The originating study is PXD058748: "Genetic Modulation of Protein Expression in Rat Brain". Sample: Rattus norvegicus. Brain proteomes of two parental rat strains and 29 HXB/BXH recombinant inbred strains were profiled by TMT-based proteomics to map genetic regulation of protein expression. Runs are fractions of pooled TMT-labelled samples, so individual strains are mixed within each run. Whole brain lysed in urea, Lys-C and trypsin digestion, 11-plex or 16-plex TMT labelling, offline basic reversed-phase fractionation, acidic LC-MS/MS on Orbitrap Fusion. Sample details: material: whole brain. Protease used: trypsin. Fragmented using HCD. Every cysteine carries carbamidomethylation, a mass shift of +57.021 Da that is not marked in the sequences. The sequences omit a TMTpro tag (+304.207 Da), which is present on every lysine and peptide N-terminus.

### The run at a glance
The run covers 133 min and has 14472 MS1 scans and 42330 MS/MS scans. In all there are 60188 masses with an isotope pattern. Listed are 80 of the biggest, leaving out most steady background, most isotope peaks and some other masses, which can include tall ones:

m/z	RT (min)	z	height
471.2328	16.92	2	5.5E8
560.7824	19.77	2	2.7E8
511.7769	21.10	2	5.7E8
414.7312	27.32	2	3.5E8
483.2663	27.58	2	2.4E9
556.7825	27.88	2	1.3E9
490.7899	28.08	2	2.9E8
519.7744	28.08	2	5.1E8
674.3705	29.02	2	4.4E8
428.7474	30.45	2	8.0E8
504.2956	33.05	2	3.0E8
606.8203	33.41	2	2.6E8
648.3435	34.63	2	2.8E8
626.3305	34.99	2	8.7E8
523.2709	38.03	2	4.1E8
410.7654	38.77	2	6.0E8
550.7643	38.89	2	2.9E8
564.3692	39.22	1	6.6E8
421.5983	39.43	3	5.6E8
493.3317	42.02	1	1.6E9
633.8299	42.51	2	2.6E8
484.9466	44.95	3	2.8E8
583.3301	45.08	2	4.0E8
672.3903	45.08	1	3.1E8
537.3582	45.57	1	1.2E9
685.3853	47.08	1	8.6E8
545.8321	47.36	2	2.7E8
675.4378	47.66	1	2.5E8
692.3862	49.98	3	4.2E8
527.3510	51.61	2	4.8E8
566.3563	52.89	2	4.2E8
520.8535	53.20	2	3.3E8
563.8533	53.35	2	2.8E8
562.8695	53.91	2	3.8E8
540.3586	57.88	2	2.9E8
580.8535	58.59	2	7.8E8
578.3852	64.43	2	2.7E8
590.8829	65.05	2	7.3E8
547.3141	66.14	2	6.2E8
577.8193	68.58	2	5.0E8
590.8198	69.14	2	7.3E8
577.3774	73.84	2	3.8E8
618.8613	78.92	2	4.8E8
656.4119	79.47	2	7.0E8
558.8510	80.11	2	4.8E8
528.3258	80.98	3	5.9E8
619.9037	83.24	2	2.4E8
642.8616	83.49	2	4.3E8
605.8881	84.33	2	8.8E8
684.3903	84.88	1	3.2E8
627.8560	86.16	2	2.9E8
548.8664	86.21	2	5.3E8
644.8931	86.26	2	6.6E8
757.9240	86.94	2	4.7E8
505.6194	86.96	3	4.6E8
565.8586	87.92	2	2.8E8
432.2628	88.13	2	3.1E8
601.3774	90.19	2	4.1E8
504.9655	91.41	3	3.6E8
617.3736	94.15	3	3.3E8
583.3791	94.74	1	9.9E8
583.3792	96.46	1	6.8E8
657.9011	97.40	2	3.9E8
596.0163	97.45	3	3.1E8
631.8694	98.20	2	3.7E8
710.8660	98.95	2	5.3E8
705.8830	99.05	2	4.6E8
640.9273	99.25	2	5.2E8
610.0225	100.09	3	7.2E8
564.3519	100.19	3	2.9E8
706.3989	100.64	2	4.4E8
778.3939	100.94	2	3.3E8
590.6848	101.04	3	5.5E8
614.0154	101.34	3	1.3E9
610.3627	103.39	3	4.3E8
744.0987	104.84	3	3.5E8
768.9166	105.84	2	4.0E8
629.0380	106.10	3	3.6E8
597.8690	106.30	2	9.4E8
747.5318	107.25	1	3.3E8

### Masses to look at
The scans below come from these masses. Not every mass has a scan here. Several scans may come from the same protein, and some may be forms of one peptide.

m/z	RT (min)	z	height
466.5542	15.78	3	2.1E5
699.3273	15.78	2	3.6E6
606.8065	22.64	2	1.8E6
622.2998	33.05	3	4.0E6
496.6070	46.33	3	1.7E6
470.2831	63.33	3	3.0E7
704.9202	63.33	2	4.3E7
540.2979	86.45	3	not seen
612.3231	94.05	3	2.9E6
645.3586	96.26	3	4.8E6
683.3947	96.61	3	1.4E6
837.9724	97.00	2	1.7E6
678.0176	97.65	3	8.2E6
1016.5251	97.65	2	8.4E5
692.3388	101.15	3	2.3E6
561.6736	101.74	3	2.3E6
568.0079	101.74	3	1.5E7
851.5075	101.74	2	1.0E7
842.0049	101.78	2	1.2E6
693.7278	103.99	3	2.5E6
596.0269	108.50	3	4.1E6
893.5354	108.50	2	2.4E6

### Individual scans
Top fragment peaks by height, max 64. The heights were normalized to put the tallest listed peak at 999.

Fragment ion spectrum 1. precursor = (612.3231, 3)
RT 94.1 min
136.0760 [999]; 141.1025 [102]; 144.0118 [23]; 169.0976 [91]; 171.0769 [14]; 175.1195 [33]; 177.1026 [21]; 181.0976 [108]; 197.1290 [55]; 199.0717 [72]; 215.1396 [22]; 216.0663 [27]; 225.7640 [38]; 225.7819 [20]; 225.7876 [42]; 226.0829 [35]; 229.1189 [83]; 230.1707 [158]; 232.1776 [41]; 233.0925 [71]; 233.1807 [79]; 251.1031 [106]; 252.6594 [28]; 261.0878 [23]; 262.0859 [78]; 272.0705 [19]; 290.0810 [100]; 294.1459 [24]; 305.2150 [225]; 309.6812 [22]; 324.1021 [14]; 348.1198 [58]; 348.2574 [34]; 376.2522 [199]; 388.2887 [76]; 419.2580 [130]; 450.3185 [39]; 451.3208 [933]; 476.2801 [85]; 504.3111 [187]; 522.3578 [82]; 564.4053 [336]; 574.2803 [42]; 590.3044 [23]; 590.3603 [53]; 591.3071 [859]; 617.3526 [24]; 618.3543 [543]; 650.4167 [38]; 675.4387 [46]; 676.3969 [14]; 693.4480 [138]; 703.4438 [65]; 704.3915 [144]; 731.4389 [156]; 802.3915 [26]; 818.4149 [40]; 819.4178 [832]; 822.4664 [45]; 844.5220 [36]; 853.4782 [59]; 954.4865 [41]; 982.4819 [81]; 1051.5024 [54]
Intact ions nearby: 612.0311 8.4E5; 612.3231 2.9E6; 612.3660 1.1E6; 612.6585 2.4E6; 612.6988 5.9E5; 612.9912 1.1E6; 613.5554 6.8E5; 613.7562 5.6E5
Rank 1: NGDIDYCELK - 0.99
What each peak is:
136.0760 [999] (Y immonium); 141.1025 [102] (none); 144.0118 [23] (none); 169.0976 [91] (none); 171.0769 [14] (none); 175.1195 [33] (none); 177.1026 [21] (none); 181.0976 [108] (none); 197.1290 [55] (none); 199.0717 [72] (none); 215.1396 [22] (none); 216.0663 [27] (none); 225.7640 [38] (none); 225.7819 [20] (none); 225.7876 [42] (none); 226.0829 [35] (none); 229.1189 [83] (internal-DI); 230.1707 [158] (none); 232.1776 [41] (none); 233.0925 [71] (none); 233.1807 [79] (none); 251.1031 [106] (none); 252.6594 [28] (none); 261.0878 [23] (none); 262.0859 [78] (internal-CE-CO); 272.0705 [19] (internal-CE-H2O); 290.0810 [100] (internal-CE); 294.1459 [24] (none); 305.2150 [225] (whole tag); 309.6812 [22] (none); 324.1021 [14] (internal-YC); 348.1198 [58] (none); 348.2574 [34] (none); 376.2522 [199] (none); 388.2887 [76] (none); 419.2580 [130] (b1); 450.3185 [39] (none); 451.3208 [933] (y1); 476.2801 [85] (b2); 504.3111 [187] (none); 522.3578 [82] (none); 564.4053 [336] (y2); 574.2803 [42] (b3-NH3); 590.3044 [23] (none); 590.3603 [53] (none); 591.3071 [859] (b3); 617.3526 [24] (none); 618.3543 [543] (none); 650.4167 [38] (none); 675.4387 [46] (y3-H2O); 676.3969 [14] (a4); 693.4480 [138] (y3); 703.4438 [65] (none); 704.3915 [144] (b4); 731.4389 [156] (none); 802.3915 [26] (b5-NH3); 818.4149 [40] (none); 819.4178 [832] (b5); 822.4664 [45] (none); 844.5220 [36] (none); 853.4782 [59] (y4); 954.4865 [41] (a6); 982.4819 [81] (b6); 1051.5024 [54] (none)

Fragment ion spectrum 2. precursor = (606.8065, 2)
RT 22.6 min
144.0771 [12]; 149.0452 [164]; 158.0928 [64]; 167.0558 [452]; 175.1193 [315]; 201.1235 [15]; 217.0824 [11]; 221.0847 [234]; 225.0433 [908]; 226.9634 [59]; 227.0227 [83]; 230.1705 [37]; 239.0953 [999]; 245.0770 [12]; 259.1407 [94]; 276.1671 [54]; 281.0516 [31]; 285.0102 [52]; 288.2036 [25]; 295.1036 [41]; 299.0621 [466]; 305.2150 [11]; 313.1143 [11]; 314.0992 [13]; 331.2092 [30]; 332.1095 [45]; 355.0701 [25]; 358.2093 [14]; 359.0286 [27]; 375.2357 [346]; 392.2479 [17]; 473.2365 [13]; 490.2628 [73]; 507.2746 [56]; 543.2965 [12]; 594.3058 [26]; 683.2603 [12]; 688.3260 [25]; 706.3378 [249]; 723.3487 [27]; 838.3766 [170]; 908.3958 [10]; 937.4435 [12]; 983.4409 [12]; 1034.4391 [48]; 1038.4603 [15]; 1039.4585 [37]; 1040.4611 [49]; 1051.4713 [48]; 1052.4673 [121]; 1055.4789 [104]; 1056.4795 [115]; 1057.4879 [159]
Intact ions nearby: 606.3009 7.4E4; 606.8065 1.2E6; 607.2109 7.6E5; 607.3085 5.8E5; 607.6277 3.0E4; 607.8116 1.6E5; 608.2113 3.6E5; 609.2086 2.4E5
Rank 1: SDSEDVTR - 0.99
What each peak is:
144.0771 [12] (none); 149.0452 [164] (none); 158.0928 [64] (y1-NH3); 167.0558 [452] (none); 175.1193 [315] (y1); 201.1235 [15] (none); 217.0824 [11] (none); 221.0847 [234] (none); 225.0433 [908] (none); 226.9634 [59] (none); 227.0227 [83] (none); 230.1705 [37] (none); 239.0953 [999] (none); 245.0770 [12] (none); 259.1407 [94] (y2-NH3); 276.1671 [54] (y2); 281.0516 [31] (none); 285.0102 [52] (none); 288.2036 [25] (none); 295.1036 [41] (none); 299.0621 [466] (none); 305.2150 [11] (whole tag); 313.1143 [11] (none); 314.0992 [13] (internal-DSE-H2O); 331.2092 [30] (none); 332.1095 [45] (internal-DSE); 355.0701 [25] (none); 358.2093 [14] (y3-NH3); 359.0286 [27] (none); 375.2357 [346] (y3); 392.2479 [17] (b1); 473.2365 [13] (y4-NH3); 490.2628 [73] (y4); 507.2746 [56] (b2); 543.2965 [12] (none); 594.3058 [26] (b3); 683.2603 [12] (none); 688.3260 [25] (y6-H2O); 706.3378 [249] (y6); 723.3487 [27] (b4); 838.3766 [170] (b5); 908.3958 [10] (none); 937.4435 [12] (b6); 983.4409 [12] (none); 1034.4391 [48] (none); 1038.4603 [15] (none); 1039.4585 [37] (none); 1040.4611 [49] (none); 1051.4713 [48] (none); 1052.4673 [121] (none); 1055.4789 [104] (none); 1056.4795 [115] (none); 1057.4879 [159] (none)

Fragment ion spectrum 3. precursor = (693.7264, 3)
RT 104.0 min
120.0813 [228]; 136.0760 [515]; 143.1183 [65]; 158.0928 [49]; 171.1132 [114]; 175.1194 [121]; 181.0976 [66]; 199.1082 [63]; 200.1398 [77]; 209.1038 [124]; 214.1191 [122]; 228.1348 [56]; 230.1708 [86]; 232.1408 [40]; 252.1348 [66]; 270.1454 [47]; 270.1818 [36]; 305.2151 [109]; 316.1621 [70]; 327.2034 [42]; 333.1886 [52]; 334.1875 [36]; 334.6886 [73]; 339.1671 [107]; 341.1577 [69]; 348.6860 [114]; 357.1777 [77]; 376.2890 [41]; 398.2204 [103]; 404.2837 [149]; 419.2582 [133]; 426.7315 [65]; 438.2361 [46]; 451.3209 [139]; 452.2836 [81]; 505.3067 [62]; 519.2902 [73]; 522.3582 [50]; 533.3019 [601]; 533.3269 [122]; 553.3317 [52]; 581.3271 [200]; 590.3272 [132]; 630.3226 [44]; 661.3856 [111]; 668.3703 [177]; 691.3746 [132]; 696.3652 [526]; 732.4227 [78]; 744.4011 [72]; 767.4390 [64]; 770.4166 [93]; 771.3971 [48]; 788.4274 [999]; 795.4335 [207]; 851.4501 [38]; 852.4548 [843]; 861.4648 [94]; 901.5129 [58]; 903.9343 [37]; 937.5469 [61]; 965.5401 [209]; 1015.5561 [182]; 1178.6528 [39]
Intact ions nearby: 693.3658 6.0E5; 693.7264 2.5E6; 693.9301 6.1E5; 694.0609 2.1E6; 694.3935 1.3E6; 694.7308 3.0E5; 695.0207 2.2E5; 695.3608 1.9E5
Rank 1: NNYVGLVNIPTASVTGR - 0.99
What each peak is:
120.0813 [228] (none); 136.0760 [515] (Y immonium); 143.1183 [65] (internal-GL-CO); 158.0928 [49] (y1-NH3); 171.1132 [114] (internal-GL); 175.1194 [121] (y1); 181.0976 [66] (internal-PT-H2O); 199.1082 [63] (internal-PT); 200.1398 [77] (internal-NI-CO); 209.1038 [124] (none); 214.1191 [122] (internal-VN); 228.1348 [56] (internal-NI); 230.1708 [86] (none); 232.1408 [40] (y2); 252.1348 [66] (internal-PTA-H2O); 270.1454 [47] (internal-PTA); 270.1818 [36] (internal-VGL); 305.2151 [109] (whole tag); 316.1621 [70] (y3-NH3); 327.2034 [42] (internal-LVN); 333.1886 [52] (y3); 334.1875 [36] (none); 334.6886 [73] (none); 339.1671 [107] (none); 341.1577 [69] (none); 348.6860 [114] (none); 357.1777 [77] (internal-PTAS); 376.2890 [41] (none); 398.2204 [103] (none); 404.2837 [149] (none); 419.2582 [133] (b1); 426.7315 [65] (none); 438.2361 [46] (none); 451.3209 [139] (none); 452.2836 [81] (none); 505.3067 [62] (a2); 519.2902 [73] (y5); 522.3582 [50] (none); 533.3019 [601] (b2); 533.3269 [122] (none); 553.3317 [52] (none); 581.3271 [200] (none); 590.3272 [132] (y6); 630.3226 [44] (none); 661.3856 [111] (none); 668.3703 [177] (a3); 691.3746 [132] (y7); 696.3652 [526] (b3); 732.4227 [78] (none); 744.4011 [72] (none); 767.4390 [64] (a4); 770.4166 [93] (y8-H2O); 771.3971 [48] (y8-NH3); 788.4274 [999] (y8); 795.4335 [207] (b4); 851.4501 [38] (none); 852.4548 [843] (b5); 861.4648 [94] (none); 901.5129 [58] (y9); 903.9343 [37] (none); 937.5469 [61] (a6); 965.5401 [209] (b6); 1015.5561 [182] (y10); 1178.6528 [39] (b8)

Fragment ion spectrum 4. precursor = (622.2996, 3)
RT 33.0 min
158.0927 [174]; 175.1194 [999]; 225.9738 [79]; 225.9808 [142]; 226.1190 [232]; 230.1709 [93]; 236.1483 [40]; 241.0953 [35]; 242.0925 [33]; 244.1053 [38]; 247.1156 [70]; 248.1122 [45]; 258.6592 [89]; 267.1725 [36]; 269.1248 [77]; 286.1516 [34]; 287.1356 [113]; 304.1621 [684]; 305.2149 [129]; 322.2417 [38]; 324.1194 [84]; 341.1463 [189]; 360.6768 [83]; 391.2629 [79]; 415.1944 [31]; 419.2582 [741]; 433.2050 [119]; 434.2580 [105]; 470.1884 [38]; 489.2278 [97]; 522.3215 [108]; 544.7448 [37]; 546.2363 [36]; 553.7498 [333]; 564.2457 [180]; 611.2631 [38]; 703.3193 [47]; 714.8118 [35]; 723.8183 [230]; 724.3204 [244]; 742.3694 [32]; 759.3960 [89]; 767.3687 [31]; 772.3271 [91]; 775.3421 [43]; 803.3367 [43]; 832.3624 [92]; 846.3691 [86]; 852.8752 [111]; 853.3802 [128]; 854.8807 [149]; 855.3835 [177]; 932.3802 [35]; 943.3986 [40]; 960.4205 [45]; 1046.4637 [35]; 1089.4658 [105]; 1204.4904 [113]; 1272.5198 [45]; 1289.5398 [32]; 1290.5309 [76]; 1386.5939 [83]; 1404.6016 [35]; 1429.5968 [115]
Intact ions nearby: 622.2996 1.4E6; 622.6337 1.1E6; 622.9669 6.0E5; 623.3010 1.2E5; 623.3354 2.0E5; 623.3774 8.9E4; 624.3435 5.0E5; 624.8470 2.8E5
Rank 1: NPQDEQERMEER - 0.99
What each peak is:
158.0927 [174] (y1-NH3); 175.1194 [999] (y1); 225.9738 [79] (none); 225.9808 [142] (none); 226.1190 [232] (internal-PQ); 230.1709 [93] (none); 236.1483 [40] (none); 241.0953 [35] (none); 242.0925 [33] (none); 244.1053 [38] (none); 247.1156 [70] (none); 248.1122 [45] (none); 258.6592 [89] (none); 267.1725 [36] (none); 269.1248 [77] (none); 286.1516 [34] (y2-H2O); 287.1356 [113] (y2-NH3); 304.1621 [684] (y2); 305.2149 [129] (whole tag); 322.2417 [38] (none); 324.1194 [84] (none); 341.1463 [189] (internal-PQD); 360.6768 [83] (y5(2+)); 391.2629 [79] (a1); 415.1944 [31] (y3-H2O); 419.2582 [741] (b1); 433.2050 [119] (y3); 434.2580 [105] (none); 470.1884 [38] (internal-PQDE); 489.2278 [97] (y7(2+)); 522.3215 [108] (none); 544.7448 [37] (y8-H2O(2+)); 546.2363 [36] (y4-H2O); 553.7498 [333] (y8(2+)); 564.2457 [180] (y4); 611.2631 [38] (y9(2+)); 703.3193 [47] (y5-NH3); 714.8118 [35] (y11-H2O(2+)); 723.8183 [230] (y11(2+)); 724.3204 [244] (y11(2+) 13C); 742.3694 [32] (b4-NH3); 759.3960 [89] (b4); 767.3687 [31] (none); 772.3271 [91] (none); 775.3421 [43] (none); 803.3367 [43] (none); 832.3624 [92] (y6-NH3); 846.3691 [86] (none); 852.8752 [111] (none); 853.3802 [128] (none); 854.8807 [149] (none); 855.3835 [177] (none); 932.3802 [35] (none); 943.3986 [40] (none); 960.4205 [45] (y7-NH3); 1046.4637 [35] (none); 1089.4658 [105] (y8-NH3); 1204.4904 [113] (y9-NH3); 1272.5198 [45] (none); 1289.5398 [32] (none); 1290.5309 [76] (none); 1386.5939 [83] (none); 1404.6016 [35] (none); 1429.5968 [115] (y11-NH3)

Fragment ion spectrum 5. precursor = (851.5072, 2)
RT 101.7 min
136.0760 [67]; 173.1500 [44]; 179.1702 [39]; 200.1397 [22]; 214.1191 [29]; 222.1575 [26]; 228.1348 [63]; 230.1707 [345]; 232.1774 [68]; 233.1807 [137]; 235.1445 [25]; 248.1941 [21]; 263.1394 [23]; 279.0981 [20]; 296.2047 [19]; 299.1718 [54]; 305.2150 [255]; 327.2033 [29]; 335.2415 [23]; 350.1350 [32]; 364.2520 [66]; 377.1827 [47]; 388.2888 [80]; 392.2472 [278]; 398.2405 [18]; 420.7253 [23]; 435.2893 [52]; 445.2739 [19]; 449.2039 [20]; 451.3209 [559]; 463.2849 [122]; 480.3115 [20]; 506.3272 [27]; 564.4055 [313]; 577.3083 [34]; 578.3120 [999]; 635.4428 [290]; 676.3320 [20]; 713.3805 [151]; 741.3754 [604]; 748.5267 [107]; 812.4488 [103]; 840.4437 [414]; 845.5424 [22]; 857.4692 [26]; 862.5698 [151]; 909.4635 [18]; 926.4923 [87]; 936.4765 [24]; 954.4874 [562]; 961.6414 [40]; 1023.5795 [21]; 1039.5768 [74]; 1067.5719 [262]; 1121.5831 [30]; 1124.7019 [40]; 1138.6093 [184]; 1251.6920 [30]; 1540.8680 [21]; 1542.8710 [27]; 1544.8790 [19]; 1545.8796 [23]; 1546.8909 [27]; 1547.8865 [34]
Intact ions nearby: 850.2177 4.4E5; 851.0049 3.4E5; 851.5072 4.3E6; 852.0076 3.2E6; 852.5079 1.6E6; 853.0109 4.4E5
Rank 1: SADYVNLALK - 0.99
What each peak is:
136.0760 [67] (Y immonium); 173.1500 [44] (none); 179.1702 [39] (none); 200.1397 [22] (internal-NL-CO); 214.1191 [29] (internal-VN); 222.1575 [26] (none); 228.1348 [63] (internal-NL); 230.1707 [345] (none); 232.1774 [68] (none); 233.1807 [137] (none); 235.1445 [25] (internal-YV-CO); 248.1941 [21] (none); 263.1394 [23] (internal-YV); 279.0981 [20] (internal-DY); 296.2047 [19] (none); 299.1718 [54] (internal-NLA); 305.2150 [255] (whole tag); 327.2033 [29] (internal-VNL); 335.2415 [23] (none); 350.1350 [32] (internal-ADY); 364.2520 [66] (a1); 377.1827 [47] (internal-YVN); 388.2888 [80] (none); 392.2472 [278] (b1); 398.2405 [18] (internal-VNLA); 420.7253 [23] (none); 435.2893 [52] (a2); 445.2739 [19] (b2-H2O); 449.2039 [20] (internal-ADYV); 451.3209 [559] (y1); 463.2849 [122] (b2); 480.3115 [20] (none); 506.3272 [27] (none); 564.4055 [313] (y2); 577.3083 [34] (none); 578.3120 [999] (b3); 635.4428 [290] (y3); 676.3320 [20] (none); 713.3805 [151] (a4); 741.3754 [604] (b4); 748.5267 [107] (y4); 812.4488 [103] (a5); 840.4437 [414] (b5); 845.5424 [22] (y5-NH3); 857.4692 [26] (none); 862.5698 [151] (y5); 909.4635 [18] (none); 926.4923 [87] (a6); 936.4765 [24] (b6-H2O); 954.4874 [562] (b6); 961.6414 [40] (y6); 1023.5795 [21] (none); 1039.5768 [74] (a7); 1067.5719 [262] (b7); 1121.5831 [30] (b8-NH3); 1124.7019 [40] (y7); 1138.6093 [184] (b8); 1251.6920 [30] (b9); 1540.8680 [21] (none); 1542.8710 [27] (none); 1544.8790 [19] (none); 1545.8796 [23] (none); 1546.8909 [27] (none); 1547.8865 [34] (none)

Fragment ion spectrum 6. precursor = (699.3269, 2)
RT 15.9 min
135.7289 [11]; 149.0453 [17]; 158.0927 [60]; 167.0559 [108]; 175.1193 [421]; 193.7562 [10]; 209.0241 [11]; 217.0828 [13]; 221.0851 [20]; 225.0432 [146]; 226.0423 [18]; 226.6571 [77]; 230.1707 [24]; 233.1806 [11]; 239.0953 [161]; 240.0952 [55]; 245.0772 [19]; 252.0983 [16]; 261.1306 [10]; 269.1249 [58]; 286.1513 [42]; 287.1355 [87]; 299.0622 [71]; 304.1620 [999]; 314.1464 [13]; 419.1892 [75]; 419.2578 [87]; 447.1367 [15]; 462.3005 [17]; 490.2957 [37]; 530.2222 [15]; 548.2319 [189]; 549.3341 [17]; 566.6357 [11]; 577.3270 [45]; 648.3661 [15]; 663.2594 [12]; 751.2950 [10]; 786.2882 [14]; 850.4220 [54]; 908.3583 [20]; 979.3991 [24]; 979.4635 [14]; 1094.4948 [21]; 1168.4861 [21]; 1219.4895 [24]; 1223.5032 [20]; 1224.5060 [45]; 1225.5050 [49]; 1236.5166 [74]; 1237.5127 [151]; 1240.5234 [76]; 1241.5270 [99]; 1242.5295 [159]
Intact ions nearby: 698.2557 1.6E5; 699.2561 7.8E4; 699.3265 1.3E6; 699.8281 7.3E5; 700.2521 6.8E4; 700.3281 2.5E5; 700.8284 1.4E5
Rank 1: NASASDEDER - 0.99
What each peak is:
135.7289 [11] (none); 149.0453 [17] (none); 158.0927 [60] (y1-NH3); 167.0559 [108] (none); 175.1193 [421] (y1); 193.7562 [10] (none); 209.0241 [11] (none); 217.0828 [13] (internal-DE-CO); 221.0851 [20] (none); 225.0432 [146] (none); 226.0423 [18] (none); 226.6571 [77] (none); 230.1707 [24] (none); 233.1806 [11] (none); 239.0953 [161] (none); 240.0952 [55] (none); 245.0772 [19] (internal-DE); 252.0983 [16] (none); 261.1306 [10] (none); 269.1249 [58] (none); 286.1513 [42] (y2-H2O); 287.1355 [87] (y2-NH3); 299.0622 [71] (none); 304.1620 [999] (y2); 314.1464 [13] (none); 419.1892 [75] (y3); 419.2578 [87] (b1); 447.1367 [15] (internal-SDED); 462.3005 [17] (a2); 490.2957 [37] (b2); 530.2222 [15] (y4-H2O); 548.2319 [189] (y4); 549.3341 [17] (a3); 566.6357 [11] (none); 577.3270 [45] (b3); 648.3661 [15] (b4); 663.2594 [12] (y5); 751.2950 [10] (none); 786.2882 [14] (none); 850.4220 [54] (b6); 908.3583 [20] (y8); 979.3991 [24] (y9); 979.4635 [14] (b7); 1094.4948 [21] (b8); 1168.4861 [21] (none); 1219.4895 [24] (none); 1223.5032 [20] (none); 1224.5060 [45] (none); 1225.5050 [49] (none); 1236.5166 [74] (none); 1237.5127 [151] (none); 1240.5234 [76] (none); 1241.5270 [99] (none); 1242.5295 [159] (none)

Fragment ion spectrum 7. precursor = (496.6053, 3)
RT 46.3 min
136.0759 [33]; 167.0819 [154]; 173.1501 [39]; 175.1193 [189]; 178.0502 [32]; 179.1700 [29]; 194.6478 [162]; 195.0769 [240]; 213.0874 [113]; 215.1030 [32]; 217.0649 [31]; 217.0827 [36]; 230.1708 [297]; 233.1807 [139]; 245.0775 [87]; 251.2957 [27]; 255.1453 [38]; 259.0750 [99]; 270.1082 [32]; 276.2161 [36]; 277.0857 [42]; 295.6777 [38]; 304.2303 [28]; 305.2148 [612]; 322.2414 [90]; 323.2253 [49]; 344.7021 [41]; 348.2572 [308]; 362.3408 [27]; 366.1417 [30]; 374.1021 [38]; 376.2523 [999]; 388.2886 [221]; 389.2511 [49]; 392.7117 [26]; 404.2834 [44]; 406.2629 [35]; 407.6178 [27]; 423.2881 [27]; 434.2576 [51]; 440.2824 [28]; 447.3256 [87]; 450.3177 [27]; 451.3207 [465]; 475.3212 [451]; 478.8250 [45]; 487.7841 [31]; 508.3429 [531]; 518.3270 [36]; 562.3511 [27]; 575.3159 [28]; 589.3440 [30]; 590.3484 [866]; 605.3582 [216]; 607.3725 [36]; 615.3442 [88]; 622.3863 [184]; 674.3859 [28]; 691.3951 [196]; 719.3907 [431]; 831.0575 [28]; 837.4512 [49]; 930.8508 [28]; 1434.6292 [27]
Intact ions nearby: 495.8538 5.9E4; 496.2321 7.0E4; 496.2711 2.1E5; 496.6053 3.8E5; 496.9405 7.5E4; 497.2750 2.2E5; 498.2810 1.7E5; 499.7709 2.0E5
Rank 1: AVDEM[Oxidation]NGK - 0.99
What each peak is:
136.0759 [33] (none); 167.0819 [154] (none); 173.1501 [39] (none); 175.1193 [189] (none); 178.0502 [32] (none); 179.1700 [29] (none); 194.6478 [162] (none); 195.0769 [240] (none); 213.0874 [113] (none); 215.1030 [32] (internal-VD); 217.0649 [31] (none); 217.0827 [36] (internal-DE-CO); 230.1708 [297] (none); 233.1807 [139] (none); 245.0775 [87] (internal-DE); 251.2957 [27] (none); 255.1453 [38] (none); 259.0750 [99] (internal-EM[Oxidation]-H2O); 270.1082 [32] (none); 276.2161 [36] (none); 277.0857 [42] (internal-EM[Oxidation]); 295.6777 [38] (none); 304.2303 [28] (none); 305.2148 [612] (whole tag); 322.2414 [90] (none); 323.2253 [49] (none); 344.7021 [41] (none); 348.2572 [308] (a1); 362.3408 [27] (none); 366.1417 [30] (none); 374.1021 [38] (none); 376.2523 [999] (b1); 388.2886 [221] (none); 389.2511 [49] (none); 392.7117 [26] (none); 404.2834 [44] (none); 406.2629 [35] (none); 407.6178 [27] (none); 423.2881 [27] (none); 434.2576 [51] (none); 440.2824 [28] (none); 447.3256 [87] (a2); 450.3177 [27] (none); 451.3207 [465] (y1); 475.3212 [451] (b2); 478.8250 [45] (none); 487.7841 [31] (none); 508.3429 [531] (y2); 518.3270 [36] (none); 562.3511 [27] (a3); 575.3159 [28] (none); 589.3440 [30] (none); 590.3484 [866] (b3); 605.3582 [216] (y3-NH3); 607.3725 [36] (none); 615.3442 [88] (none); 622.3863 [184] (y3); 674.3859 [28] (none); 691.3951 [196] (a4); 719.3907 [431] (b4); 831.0575 [28] (none); 837.4512 [49] (none); 930.8508 [28] (none); 1434.6292 [27] (none)

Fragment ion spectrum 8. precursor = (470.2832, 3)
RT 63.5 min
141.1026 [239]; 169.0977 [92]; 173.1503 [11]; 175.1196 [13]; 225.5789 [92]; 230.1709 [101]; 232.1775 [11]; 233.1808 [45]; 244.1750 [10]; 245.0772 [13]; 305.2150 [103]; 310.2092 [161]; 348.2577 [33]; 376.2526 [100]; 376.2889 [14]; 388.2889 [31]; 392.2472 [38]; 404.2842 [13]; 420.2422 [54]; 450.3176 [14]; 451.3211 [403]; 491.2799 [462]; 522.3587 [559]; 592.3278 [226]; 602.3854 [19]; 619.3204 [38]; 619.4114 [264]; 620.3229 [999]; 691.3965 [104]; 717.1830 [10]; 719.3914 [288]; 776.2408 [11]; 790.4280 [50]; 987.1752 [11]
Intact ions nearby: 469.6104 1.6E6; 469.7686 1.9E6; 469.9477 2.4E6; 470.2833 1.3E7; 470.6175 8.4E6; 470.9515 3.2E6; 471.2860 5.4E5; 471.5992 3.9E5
Rank 1: ADEVAPAK - 0.99
What each peak is:
141.1026 [239] (internal-AP-CO); 169.0977 [92] (internal-AP); 173.1503 [11] (none); 175.1196 [13] (none); 225.5789 [92] (none); 230.1709 [101] (none); 232.1775 [11] (none); 233.1808 [45] (none); 244.1750 [10] (none); 245.0772 [13] (internal-DE); 305.2150 [103] (whole tag); 310.2092 [161] (y3(2+)); 348.2577 [33] (a1); 376.2526 [100] (b1); 376.2889 [14] (none); 388.2889 [31] (none); 392.2472 [38] (none); 404.2842 [13] (none); 420.2422 [54] (none); 450.3176 [14] (none); 451.3211 [403] (y1); 491.2799 [462] (b2); 522.3587 [559] (y2); 592.3278 [226] (a3); 602.3854 [19] (y3-NH3); 619.3204 [38] (none); 619.4114 [264] (y3); 620.3229 [999] (b3); 691.3965 [104] (a4); 717.1830 [10] (none); 719.3914 [288] (b4); 776.2408 [11] (none); 790.4280 [50] (b5); 987.1752 [11] (none)

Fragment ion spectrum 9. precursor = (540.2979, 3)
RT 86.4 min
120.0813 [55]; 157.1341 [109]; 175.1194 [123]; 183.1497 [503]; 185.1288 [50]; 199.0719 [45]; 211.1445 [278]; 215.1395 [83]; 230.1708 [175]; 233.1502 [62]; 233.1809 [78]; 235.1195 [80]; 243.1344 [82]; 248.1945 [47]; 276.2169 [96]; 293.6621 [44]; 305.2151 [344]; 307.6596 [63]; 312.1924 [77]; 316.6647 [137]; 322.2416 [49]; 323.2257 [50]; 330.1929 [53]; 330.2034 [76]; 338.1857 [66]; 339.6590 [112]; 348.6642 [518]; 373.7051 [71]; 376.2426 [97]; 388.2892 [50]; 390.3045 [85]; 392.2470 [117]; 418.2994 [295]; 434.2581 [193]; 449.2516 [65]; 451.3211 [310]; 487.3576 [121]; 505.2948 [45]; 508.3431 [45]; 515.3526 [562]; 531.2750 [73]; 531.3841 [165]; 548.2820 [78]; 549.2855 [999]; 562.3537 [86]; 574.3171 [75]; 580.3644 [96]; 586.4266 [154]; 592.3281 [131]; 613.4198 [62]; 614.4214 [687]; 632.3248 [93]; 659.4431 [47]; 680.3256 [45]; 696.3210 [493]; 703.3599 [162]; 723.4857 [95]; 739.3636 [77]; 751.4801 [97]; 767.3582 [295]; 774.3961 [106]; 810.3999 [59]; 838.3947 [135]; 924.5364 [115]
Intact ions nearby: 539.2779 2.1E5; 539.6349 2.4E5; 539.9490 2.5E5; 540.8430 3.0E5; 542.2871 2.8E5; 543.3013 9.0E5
Rank 1: LIQEAQQEAER - 0.50; another sequence or form - 0.50
What each peak is:
120.0813 [55] (none); 157.1341 [109] (none); 175.1194 [123] (y1); 183.1497 [503] (none); 185.1288 [50] (none); 199.0719 [45] (none); 211.1445 [278] (none); 215.1395 [83] (none); 230.1708 [175] (none); 233.1502 [62] (none); 233.1809 [78] (none); 235.1195 [80] (none); 243.1344 [82] (none); 248.1945 [47] (none); 276.2169 [96] (none); 293.6621 [44] (none); 305.2151 [344] (whole tag); 307.6596 [63] (none); 312.1924 [77] (none); 316.6647 [137] (none); 322.2416 [49] (none); 323.2257 [50] (none); 330.1929 [53] (none); 330.2034 [76] (none); 338.1857 [66] (none); 339.6590 [112] (none); 348.6642 [518] (none); 373.7051 [71] (none); 376.2426 [97] (none); 388.2892 [50] (none); 390.3045 [85] (a1); 392.2470 [117] (none); 418.2994 [295] (b1); 434.2581 [193] (none); 449.2516 [65] (none); 451.3211 [310] (none); 487.3576 [121] (none); 505.2948 [45] (none); 508.3431 [45] (none); 515.3526 [562] (none); 531.2750 [73] (none); 531.3841 [165] (b2); 548.2820 [78] (none); 549.2855 [999] (none); 562.3537 [86] (none); 574.3171 [75] (none); 580.3644 [96] (none); 586.4266 [154] (none); 592.3281 [131] (none); 613.4198 [62] (none); 614.4214 [687] (none); 632.3248 [93] (none); 659.4431 [47] (b3); 680.3256 [45] (none); 696.3210 [493] (none); 703.3599 [162] (none); 723.4857 [95] (none); 739.3636 [77] (none); 751.4801 [97] (none); 767.3582 [295] (none); 774.3961 [106] (none); 810.3999 [59] (none); 838.3947 [135] (none); 924.5364 [115] (none)

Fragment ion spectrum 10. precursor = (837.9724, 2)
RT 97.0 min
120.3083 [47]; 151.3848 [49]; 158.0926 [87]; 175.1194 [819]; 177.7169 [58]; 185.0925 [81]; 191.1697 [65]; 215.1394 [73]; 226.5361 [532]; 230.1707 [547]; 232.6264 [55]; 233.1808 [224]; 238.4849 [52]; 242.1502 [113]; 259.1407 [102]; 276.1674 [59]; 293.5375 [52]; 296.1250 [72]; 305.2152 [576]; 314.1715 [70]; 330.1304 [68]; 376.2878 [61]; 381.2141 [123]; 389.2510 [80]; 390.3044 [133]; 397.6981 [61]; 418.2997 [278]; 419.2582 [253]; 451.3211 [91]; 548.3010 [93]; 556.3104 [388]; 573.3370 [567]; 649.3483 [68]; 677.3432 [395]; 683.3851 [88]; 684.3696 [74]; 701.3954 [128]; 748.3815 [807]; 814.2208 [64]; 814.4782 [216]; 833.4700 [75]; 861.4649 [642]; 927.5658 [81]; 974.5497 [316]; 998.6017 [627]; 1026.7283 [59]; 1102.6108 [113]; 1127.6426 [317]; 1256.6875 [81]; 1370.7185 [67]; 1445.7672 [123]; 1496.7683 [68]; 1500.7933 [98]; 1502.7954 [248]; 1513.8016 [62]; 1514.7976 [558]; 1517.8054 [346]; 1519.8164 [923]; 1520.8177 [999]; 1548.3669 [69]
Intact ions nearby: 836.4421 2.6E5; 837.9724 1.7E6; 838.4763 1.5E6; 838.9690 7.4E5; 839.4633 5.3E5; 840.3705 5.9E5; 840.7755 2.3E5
Rank 1: NEEALLQPSLTR - 0.99
What each peak is:
120.3083 [47] (none); 151.3848 [49] (none); 158.0926 [87] (y1-NH3); 175.1194 [819] (y1); 177.7169 [58] (none); 185.0925 [81] (internal-PS); 191.1697 [65] (none); 215.1394 [73] (internal-LT); 226.5361 [532] (none); 230.1707 [547] (none); 232.6264 [55] (none); 233.1808 [224] (none); 238.4849 [52] (none); 242.1502 [113] (internal-LQ); 259.1407 [102] (y2-NH3); 276.1674 [59] (y2); 293.5375 [52] (none); 296.1250 [72] (none); 305.2152 [576] (whole tag); 314.1715 [70] (internal-EAL); 330.1304 [68] (internal-EEA); 376.2878 [61] (none); 381.2141 [123] (none); 389.2510 [80] (y3); 390.3044 [133] (none); 397.6981 [61] (none); 418.2997 [278] (none); 419.2582 [253] (b1); 451.3211 [91] (none); 548.3010 [93] (b2); 556.3104 [388] (y5-NH3); 573.3370 [567] (y5); 649.3483 [68] (a3); 677.3432 [395] (b3); 683.3851 [88] (y6-H2O); 684.3696 [74] (y6-NH3); 701.3954 [128] (y6); 748.3815 [807] (b4); 814.2208 [64] (none); 814.4782 [216] (y7); 833.4700 [75] (a5); 861.4649 [642] (b5); 927.5658 [81] (y8); 974.5497 [316] (b6); 998.6017 [627] (y9); 1026.7283 [59] (none); 1102.6108 [113] (b7); 1127.6426 [317] (y10); 1256.6875 [81] (y11); 1370.7185 [67] (none); 1445.7672 [123] (none); 1496.7683 [68] (none); 1500.7933 [98] (none); 1502.7954 [248] (none); 1513.8016 [62] (none); 1514.7976 [558] (none); 1517.8054 [346] (none); 1519.8164 [923] (none); 1520.8177 [999] (none); 1548.3669 [69] (none)

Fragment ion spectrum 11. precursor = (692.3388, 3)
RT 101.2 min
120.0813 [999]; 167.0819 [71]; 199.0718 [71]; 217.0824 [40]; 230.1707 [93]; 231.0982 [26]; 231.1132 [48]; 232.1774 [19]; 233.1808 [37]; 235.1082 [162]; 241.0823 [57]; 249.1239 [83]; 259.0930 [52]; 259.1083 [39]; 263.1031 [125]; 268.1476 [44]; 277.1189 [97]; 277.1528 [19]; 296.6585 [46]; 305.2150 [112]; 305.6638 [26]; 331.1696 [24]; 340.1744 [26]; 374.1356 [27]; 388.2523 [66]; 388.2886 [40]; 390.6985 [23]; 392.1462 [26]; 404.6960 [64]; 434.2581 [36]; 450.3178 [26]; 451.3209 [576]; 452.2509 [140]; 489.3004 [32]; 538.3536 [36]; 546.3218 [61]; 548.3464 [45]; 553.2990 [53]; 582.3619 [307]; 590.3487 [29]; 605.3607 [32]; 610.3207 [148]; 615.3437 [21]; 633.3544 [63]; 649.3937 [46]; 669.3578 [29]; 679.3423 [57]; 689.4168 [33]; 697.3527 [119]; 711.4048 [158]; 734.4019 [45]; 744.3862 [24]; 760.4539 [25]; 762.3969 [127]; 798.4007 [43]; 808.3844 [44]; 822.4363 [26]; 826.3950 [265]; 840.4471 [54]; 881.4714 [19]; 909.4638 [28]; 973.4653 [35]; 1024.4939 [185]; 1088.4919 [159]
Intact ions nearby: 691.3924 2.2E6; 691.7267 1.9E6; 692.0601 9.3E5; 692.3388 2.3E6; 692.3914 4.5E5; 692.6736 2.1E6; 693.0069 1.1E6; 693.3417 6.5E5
Rank 1: M[Oxidation]TGSEFDFEEMK - 0.99
What each peak is:
120.0813 [999] (F immonium); 167.0819 [71] (none); 199.0718 [71] (internal-SE-H2O); 217.0824 [40] (internal-SE); 230.1707 [93] (none); 231.0982 [26] (internal-EE-CO); 231.1132 [48] (none); 232.1774 [19] (none); 233.1808 [37] (none); 235.1082 [162] (internal-FD-CO); 241.0823 [57] (internal-EE-H2O); 249.1239 [83] (internal-EF-CO); 259.0930 [52] (internal-EE); 259.1083 [39] (internal-EF-H2O); 263.1031 [125] (internal-FD); 268.1476 [44] (none); 277.1189 [97] (internal-EF); 277.1528 [19] (none); 296.6585 [46] (none); 305.2150 [112] (whole tag); 305.6638 [26] (none); 331.1696 [24] (none); 340.1744 [26] (none); 374.1356 [27] (internal-EFD-H2O); 388.2523 [66] (none); 388.2886 [40] (none); 390.6985 [23] (none); 392.1462 [26] (internal-EFD); 404.6960 [64] (none); 434.2581 [36] (none); 450.3178 [26] (none); 451.3209 [576] (y1); 452.2509 [140] (b1); 489.3004 [32] (b2-CH4SO); 538.3536 [36] (none); 546.3218 [61] (b3-CH4SO); 548.3464 [45] (none); 553.2990 [53] (b2); 582.3619 [307] (y2); 590.3487 [29] (none); 605.3607 [32] (none); 610.3207 [148] (b3); 615.3437 [21] (none); 633.3544 [63] (b4-CH4SO); 649.3937 [46] (none); 669.3578 [29] (a4); 679.3423 [57] (b4-H2O); 689.4168 [33] (none); 697.3527 [119] (b4); 711.4048 [158] (y3); 734.4019 [45] (none); 744.3862 [24] (none); 760.4539 [25] (none); 762.3969 [127] (b5-CH4SO); 798.4007 [43] (a5); 808.3844 [44] (b5-H2O); 822.4363 [26] (y4-H2O); 826.3950 [265] (b5); 840.4471 [54] (y4); 881.4714 [19] (none); 909.4638 [28] (b6-CH4SO); 973.4653 [35] (b6); 1024.4939 [185] (b7-CH4SO); 1088.4919 [159] (b7)

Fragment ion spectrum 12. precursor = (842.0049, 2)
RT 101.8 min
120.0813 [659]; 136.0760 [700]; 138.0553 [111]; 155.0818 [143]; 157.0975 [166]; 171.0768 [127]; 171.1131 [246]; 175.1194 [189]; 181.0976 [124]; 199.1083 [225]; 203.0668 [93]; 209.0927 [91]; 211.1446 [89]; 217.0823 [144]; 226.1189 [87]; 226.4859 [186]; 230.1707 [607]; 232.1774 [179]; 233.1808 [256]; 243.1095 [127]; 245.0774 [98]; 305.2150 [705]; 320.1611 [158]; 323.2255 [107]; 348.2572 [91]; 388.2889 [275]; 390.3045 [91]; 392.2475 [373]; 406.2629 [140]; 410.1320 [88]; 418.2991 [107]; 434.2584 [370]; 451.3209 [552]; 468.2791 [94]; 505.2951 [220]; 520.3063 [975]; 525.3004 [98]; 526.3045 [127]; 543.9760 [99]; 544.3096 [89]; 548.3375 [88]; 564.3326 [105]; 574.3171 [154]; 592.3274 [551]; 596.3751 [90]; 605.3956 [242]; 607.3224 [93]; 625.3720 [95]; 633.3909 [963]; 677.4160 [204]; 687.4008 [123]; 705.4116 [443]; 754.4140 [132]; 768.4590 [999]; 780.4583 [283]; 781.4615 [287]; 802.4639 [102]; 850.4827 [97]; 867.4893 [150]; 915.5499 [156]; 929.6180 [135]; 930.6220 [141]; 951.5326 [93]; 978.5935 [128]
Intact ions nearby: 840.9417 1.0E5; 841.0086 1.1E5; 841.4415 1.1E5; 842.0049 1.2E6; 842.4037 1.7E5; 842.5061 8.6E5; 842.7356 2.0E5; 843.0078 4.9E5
Rank 1: EASLPLPGYK - 0.99
What each peak is:
120.0813 [659] (none); 136.0760 [700] (Y immonium); 138.0553 [111] (none); 155.0818 [143] (none); 157.0975 [166] (none); 171.0768 [127] (none); 171.1131 [246] (none); 175.1194 [189] (none); 181.0976 [124] (none); 199.1083 [225] (none); 203.0668 [93] (none); 209.0927 [91] (none); 211.1446 [89] (none); 217.0823 [144] (none); 226.1189 [87] (none); 226.4859 [186] (none); 230.1707 [607] (none); 232.1774 [179] (none); 233.1808 [256] (none); 243.1095 [127] (none); 245.0774 [98] (none); 305.2150 [705] (whole tag); 320.1611 [158] (none); 323.2255 [107] (none); 348.2572 [91] (none); 388.2889 [275] (none); 390.3045 [91] (none); 392.2475 [373] (none); 406.2629 [140] (a1); 410.1320 [88] (none); 418.2991 [107] (none); 434.2584 [370] (b1); 451.3209 [552] (y1); 468.2791 [94] (none); 505.2951 [220] (b2); 520.3063 [975] (none); 525.3004 [98] (none); 526.3045 [127] (none); 543.9760 [99] (none); 544.3096 [89] (none); 548.3375 [88] (none); 564.3326 [105] (a3); 574.3171 [154] (b3-H2O); 592.3274 [551] (b3); 596.3751 [90] (y2-H2O); 605.3956 [242] (none); 607.3224 [93] (none); 625.3720 [95] (none); 633.3909 [963] (none); 677.4160 [204] (a4); 687.4008 [123] (b4-H2O); 705.4116 [443] (b4); 754.4140 [132] (none); 768.4590 [999] (y4); 780.4583 [283] (none); 781.4615 [287] (none); 802.4639 [102] (b5); 850.4827 [97] (none); 867.4893 [150] (none); 915.5499 [156] (b6); 929.6180 [135] (none); 930.6220 [141] (none); 951.5326 [93] (none); 978.5935 [128] (y6)

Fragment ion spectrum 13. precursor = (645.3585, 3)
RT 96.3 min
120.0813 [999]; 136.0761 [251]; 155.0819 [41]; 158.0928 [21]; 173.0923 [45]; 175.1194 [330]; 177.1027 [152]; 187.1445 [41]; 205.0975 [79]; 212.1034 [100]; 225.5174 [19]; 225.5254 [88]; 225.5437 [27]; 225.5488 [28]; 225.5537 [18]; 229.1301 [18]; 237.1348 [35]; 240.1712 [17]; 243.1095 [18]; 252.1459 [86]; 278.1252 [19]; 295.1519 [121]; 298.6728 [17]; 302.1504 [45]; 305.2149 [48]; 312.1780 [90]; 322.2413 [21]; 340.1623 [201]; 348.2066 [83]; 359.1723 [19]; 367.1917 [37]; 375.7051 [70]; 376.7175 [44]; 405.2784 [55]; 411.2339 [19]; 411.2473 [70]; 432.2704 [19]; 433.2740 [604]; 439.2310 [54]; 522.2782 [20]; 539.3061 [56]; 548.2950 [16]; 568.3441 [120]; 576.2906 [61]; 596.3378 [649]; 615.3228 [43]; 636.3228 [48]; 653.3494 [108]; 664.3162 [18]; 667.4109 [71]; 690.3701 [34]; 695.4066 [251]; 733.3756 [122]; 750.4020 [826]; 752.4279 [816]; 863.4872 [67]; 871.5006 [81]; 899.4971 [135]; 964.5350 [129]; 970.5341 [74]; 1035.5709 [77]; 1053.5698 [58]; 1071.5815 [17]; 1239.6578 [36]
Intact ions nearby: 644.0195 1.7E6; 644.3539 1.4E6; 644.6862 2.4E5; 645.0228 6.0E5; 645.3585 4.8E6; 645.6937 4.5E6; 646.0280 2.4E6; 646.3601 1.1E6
Rank 1: QYVGFATLPNQVHR - 0.99
What each peak is:
120.0813 [999] (F immonium); 136.0761 [251] (Y immonium); 155.0819 [41] (internal-AT-H2O); 158.0928 [21] (y1-NH3); 173.0923 [45] (internal-AT); 175.1194 [330] (y1); 177.1027 [152] (internal-GF-CO); 187.1445 [41] (none); 205.0975 [79] (internal-GF); 212.1034 [100] (internal-PN); 225.5174 [19] (none); 225.5254 [88] (none); 225.5437 [27] (none); 225.5488 [28] (none); 225.5537 [18] (none); 229.1301 [18] (none); 237.1348 [35] (internal-VH); 240.1712 [17] (none); 243.1095 [18] (internal-NQ); 252.1459 [86] (none); 278.1252 [19] (none); 295.1519 [121] (y2-NH3); 298.6728 [17] (none); 302.1504 [45] (none); 305.2149 [48] (whole tag); 312.1780 [90] (y2); 322.2413 [21] (none); 340.1623 [201] (internal-PNQ); 348.2066 [83] (none); 359.1723 [19] (none); 367.1917 [37] (y6-NH3(2+)); 375.7051 [70] (y6(2+)); 376.7175 [44] (none); 405.2784 [55] (a1); 411.2339 [19] (none); 411.2473 [70] (y3); 432.2704 [19] (none); 433.2740 [604] (b1); 439.2310 [54] (internal-PNQV); 522.2782 [20] (y4-NH3); 539.3061 [56] (y4); 548.2950 [16] (none); 568.3441 [120] (a2); 576.2906 [61] (internal-PNQVH); 596.3378 [649] (b2); 615.3228 [43] (none); 636.3228 [48] (y5-NH3); 653.3494 [108] (y5); 664.3162 [18] (none); 667.4109 [71] (a3); 690.3701 [34] (none); 695.4066 [251] (b3); 733.3756 [122] (y6-NH3); 750.4020 [826] (y6); 752.4279 [816] (b4); 863.4872 [67] (y7); 871.5006 [81] (a5); 899.4971 [135] (b5); 964.5350 [129] (y8); 970.5341 [74] (b6); 1035.5709 [77] (y9); 1053.5698 [58] (b7-H2O); 1071.5815 [17] (b7); 1239.6578 [36] (y11)

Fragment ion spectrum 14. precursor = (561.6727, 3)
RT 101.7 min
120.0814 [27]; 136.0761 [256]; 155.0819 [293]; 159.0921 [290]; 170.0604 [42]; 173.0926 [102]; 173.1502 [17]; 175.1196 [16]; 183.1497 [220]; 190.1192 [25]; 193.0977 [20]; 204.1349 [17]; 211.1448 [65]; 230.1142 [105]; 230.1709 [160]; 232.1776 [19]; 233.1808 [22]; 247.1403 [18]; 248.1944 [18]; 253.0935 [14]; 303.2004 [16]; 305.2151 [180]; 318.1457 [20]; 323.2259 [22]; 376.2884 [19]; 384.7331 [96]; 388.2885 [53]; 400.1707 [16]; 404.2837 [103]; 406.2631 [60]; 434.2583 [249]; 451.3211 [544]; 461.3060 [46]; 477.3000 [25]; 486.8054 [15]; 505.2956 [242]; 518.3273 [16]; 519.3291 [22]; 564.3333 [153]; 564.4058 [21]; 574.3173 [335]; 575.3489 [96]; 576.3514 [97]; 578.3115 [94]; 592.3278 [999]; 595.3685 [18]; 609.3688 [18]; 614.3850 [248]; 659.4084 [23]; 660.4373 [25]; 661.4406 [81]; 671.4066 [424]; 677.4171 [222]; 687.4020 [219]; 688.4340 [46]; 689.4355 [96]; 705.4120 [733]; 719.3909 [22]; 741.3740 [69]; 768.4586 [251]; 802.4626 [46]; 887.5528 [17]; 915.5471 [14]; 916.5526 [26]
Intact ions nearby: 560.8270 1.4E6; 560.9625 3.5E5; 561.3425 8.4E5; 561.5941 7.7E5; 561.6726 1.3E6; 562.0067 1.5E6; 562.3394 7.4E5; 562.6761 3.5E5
The same neutral mass as scan 12, in a different charge state and at about the same time. Shared peaks include that scan's b1, b2, b3, b4, b5, b6, y1 and y4.
Rank 1: EASLPLPGYK - 0.99
What each peak is:
120.0814 [27] (none); 136.0761 [256] (Y immonium); 155.0819 [293] (internal-PG); 159.0921 [290] (none); 170.0604 [42] (none); 173.0926 [102] (none); 173.1502 [17] (none); 175.1196 [16] (none); 183.1497 [220] (internal-LP-CO); 190.1192 [25] (none); 193.0977 [20] (none); 204.1349 [17] (none); 211.1448 [65] (internal-LP); 230.1142 [105] (none); 230.1709 [160] (none); 232.1776 [19] (none); 233.1808 [22] (none); 247.1403 [18] (none); 248.1944 [18] (none); 253.0935 [14] (none); 303.2004 [16] (none); 305.2151 [180] (whole tag); 318.1457 [20] (internal-PGY); 323.2259 [22] (none); 376.2884 [19] (none); 384.7331 [96] (y4(2+)); 388.2885 [53] (none); 400.1707 [16] (none); 404.2837 [103] (none); 406.2631 [60] (a1); 434.2583 [249] (b1); 451.3211 [544] (y1); 461.3060 [46] (none); 477.3000 [25] (a2); 486.8054 [15] (none); 505.2956 [242] (b2); 518.3273 [16] (none); 519.3291 [22] (none); 564.3333 [153] (a3); 564.4058 [21] (none); 574.3173 [335] (b3-H2O); 575.3489 [96] (none); 576.3514 [97] (none); 578.3115 [94] (none); 592.3278 [999] (b3); 595.3685 [18] (none); 609.3688 [18] (none); 614.3850 [248] (y2); 659.4084 [23] (none); 660.4373 [25] (none); 661.4406 [81] (none); 671.4066 [424] (y3); 677.4171 [222] (a4); 687.4020 [219] (b4-H2O); 688.4340 [46] (none); 689.4355 [96] (none); 705.4120 [733] (b4); 719.3909 [22] (none); 741.3740 [69] (none); 768.4586 [251] (y4); 802.4626 [46] (b5); 887.5528 [17] (a6); 915.5471 [14] (b6); 916.5526 [26] (none)

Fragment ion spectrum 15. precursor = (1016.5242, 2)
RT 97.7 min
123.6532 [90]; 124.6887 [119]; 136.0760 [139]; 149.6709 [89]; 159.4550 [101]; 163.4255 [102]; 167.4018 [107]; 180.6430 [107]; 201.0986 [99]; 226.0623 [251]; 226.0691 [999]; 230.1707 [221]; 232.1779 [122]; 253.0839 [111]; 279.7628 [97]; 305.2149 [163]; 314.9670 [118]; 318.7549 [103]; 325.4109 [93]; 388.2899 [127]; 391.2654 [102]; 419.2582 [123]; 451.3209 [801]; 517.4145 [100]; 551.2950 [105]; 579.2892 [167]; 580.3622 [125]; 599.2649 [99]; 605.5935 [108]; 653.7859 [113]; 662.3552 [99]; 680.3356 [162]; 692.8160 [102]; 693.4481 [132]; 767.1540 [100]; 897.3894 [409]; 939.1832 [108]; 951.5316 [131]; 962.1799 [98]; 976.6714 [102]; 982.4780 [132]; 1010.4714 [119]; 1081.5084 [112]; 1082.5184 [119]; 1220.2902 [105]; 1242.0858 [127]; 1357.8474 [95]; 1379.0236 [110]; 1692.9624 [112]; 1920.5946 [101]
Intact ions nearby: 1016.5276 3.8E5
Rank 1: NCTCGLAEELEK - 0.99
What each peak is:
123.6532 [90] (none); 124.6887 [119] (none); 136.0760 [139] (none); 149.6709 [89] (none); 159.4550 [101] (none); 163.4255 [102] (none); 167.4018 [107] (none); 180.6430 [107] (none); 201.0986 [99] (none); 226.0623 [251] (none); 226.0691 [999] (none); 230.1707 [221] (none); 232.1779 [122] (none); 253.0839 [111] (none); 279.7628 [97] (none); 305.2149 [163] (whole tag); 314.9670 [118] (none); 318.7549 [103] (none); 325.4109 [93] (none); 388.2899 [127] (none); 391.2654 [102] (a1); 419.2582 [123] (b1); 451.3209 [801] (y1); 517.4145 [100] (none); 551.2950 [105] (a2); 579.2892 [167] (b2); 580.3622 [125] (y2); 599.2649 [99] (none); 605.5935 [108] (none); 653.7859 [113] (none); 662.3552 [99] (none); 680.3356 [162] (b3); 692.8160 [102] (none); 693.4481 [132] (y3); 767.1540 [100] (none); 897.3894 [409] (b5); 939.1832 [108] (none); 951.5316 [131] (y5); 962.1799 [98] (none); 976.6714 [102] (none); 982.4780 [132] (a6); 1010.4714 [119] (b6); 1081.5084 [112] (b7); 1082.5184 [119] (b7 13C); 1220.2902 [105] (none); 1242.0858 [127] (none); 1357.8474 [95] (none); 1379.0236 [110] (none); 1692.9624 [112] (none); 1920.5946 [101] (none)

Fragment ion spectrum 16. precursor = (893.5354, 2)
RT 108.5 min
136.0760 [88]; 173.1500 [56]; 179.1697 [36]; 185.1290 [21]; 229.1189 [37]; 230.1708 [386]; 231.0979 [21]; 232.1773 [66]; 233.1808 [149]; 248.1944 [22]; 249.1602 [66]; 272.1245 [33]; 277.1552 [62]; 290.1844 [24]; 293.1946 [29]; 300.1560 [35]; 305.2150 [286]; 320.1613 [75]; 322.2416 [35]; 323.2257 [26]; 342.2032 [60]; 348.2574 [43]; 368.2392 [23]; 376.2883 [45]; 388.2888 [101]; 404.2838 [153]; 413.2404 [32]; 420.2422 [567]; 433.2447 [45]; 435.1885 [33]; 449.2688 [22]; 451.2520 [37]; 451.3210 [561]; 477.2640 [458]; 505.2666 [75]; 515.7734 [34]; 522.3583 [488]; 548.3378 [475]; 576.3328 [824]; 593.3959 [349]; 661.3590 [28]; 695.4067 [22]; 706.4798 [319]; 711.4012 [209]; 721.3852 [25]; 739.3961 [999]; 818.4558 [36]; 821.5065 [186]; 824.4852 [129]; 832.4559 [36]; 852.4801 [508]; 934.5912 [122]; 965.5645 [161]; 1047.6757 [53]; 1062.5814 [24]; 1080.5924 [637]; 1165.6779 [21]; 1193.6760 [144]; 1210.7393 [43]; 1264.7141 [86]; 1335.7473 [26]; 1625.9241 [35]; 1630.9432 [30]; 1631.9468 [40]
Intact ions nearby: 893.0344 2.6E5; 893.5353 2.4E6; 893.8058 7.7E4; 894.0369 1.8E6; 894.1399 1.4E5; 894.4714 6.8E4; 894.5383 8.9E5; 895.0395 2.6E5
Rank 1: DGVYILDLAAK - 0.99
What each peak is:
136.0760 [88] (Y immonium); 173.1500 [56] (none); 179.1697 [36] (none); 185.1290 [21] (internal-LA); 229.1189 [37] (internal-LD); 230.1708 [386] (none); 231.0979 [21] (none); 232.1773 [66] (none); 233.1808 [149] (none); 248.1944 [22] (none); 249.1602 [66] (internal-YI-CO); 272.1245 [33] (none); 277.1552 [62] (internal-YI); 290.1844 [24] (none); 293.1946 [29] (none); 300.1560 [35] (internal-DLA); 305.2150 [286] (whole tag); 320.1613 [75] (internal-GVY); 322.2416 [35] (none); 323.2257 [26] (none); 342.2032 [60] (internal-ILD); 348.2574 [43] (none); 368.2392 [23] (none); 376.2883 [45] (none); 388.2888 [101] (none); 404.2838 [153] (none); 413.2404 [32] (internal-LDLA); 420.2422 [567] (b1); 433.2447 [45] (internal-GVYI); 435.1885 [33] (none); 449.2688 [22] (a2); 451.2520 [37] (none); 451.3210 [561] (y1); 477.2640 [458] (b2); 505.2666 [75] (internal-YILD); 515.7734 [34] (none); 522.3583 [488] (y2); 548.3378 [475] (a3); 576.3328 [824] (b3); 593.3959 [349] (y3); 661.3590 [28] (none); 695.4067 [22] (none); 706.4798 [319] (y4); 711.4012 [209] (a4); 721.3852 [25] (b4-H2O); 739.3961 [999] (b4); 818.4558 [36] (none); 821.5065 [186] (y5); 824.4852 [129] (a5); 832.4559 [36] (none); 852.4801 [508] (b5); 934.5912 [122] (y6); 965.5645 [161] (b6); 1047.6757 [53] (y7); 1062.5814 [24] (b7-H2O); 1080.5924 [637] (b7); 1165.6779 [21] (a8); 1193.6760 [144] (b8); 1210.7393 [43] (y8); 1264.7141 [86] (b9); 1335.7473 [26] (b10); 1625.9241 [35] (none); 1630.9432 [30] (none); 1631.9468 [40] (none)

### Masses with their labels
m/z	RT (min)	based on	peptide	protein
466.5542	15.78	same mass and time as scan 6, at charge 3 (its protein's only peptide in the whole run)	NASASDEDER	Lrrfip1 (rests on one peptide)
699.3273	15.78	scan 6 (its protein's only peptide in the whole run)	NASASDEDER	Lrrfip1 (rests on one peptide)
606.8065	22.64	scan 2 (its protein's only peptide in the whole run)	SDSEDVTR	Meis1 (rests on one peptide)
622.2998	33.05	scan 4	NPQDEQERMEER	a variant or close relative of Ank2
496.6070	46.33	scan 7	AVDEM[Oxidation]NGK	Pabpc1
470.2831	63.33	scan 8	ADEVAPAK	Acly
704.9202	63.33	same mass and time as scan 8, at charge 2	ADEVAPAK	Acly
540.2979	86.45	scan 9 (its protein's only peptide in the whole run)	LIQEAQQEAER (uncertain)	Ubap1, if the peptide is right (rests on one peptide)
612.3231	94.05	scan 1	NGDIDYCELK	Nrxn3
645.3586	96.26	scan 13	QYVGFATLPNQVHR	Septin5 (or a close relative)
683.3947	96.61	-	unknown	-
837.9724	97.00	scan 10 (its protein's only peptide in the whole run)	NEEALLQPSLTR	Stx17 (rests on one peptide)
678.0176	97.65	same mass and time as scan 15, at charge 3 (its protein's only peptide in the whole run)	NCTCGLAEELEK	Ciapin1 (rests on one peptide)
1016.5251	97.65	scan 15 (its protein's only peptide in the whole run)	NCTCGLAEELEK	Ciapin1 (rests on one peptide)
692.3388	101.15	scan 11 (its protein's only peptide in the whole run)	M[Oxidation]TGSEFDFEEMK	Gdi2 (rests on one peptide)
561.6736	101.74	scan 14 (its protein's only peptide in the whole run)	EASLPLPGYK	a variant or close relative of Pls3 (rests on one peptide)
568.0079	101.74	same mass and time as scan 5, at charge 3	SADYVNLALK	Nrxn3 (or a close relative)
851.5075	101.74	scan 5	SADYVNLALK	Nrxn3 (or a close relative)
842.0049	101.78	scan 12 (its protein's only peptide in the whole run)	EASLPLPGYK	a variant or close relative of Pls3 (rests on one peptide)
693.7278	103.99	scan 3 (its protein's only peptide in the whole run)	NNYVGLVNIPTASVTGR	Rasal2 (rests on one peptide)
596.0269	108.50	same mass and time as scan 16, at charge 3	DGVYILDLAAK	Acly
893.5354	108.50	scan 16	DGVYILDLAAK	Acly

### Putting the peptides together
- Scans 1 and 5: 2 peptides of Neurexin-3 (Nrxn3, Q07310). These scans cover residues 306-315 and 855-864 of its 1578 residues. 1 of the peptides could also come from a close relative.
- Scans 8 and 16: 2 peptides of ATP-citrate synthase (Acly, P16638). These scans cover residues 210-220 and 460-467 of its 1100 residues.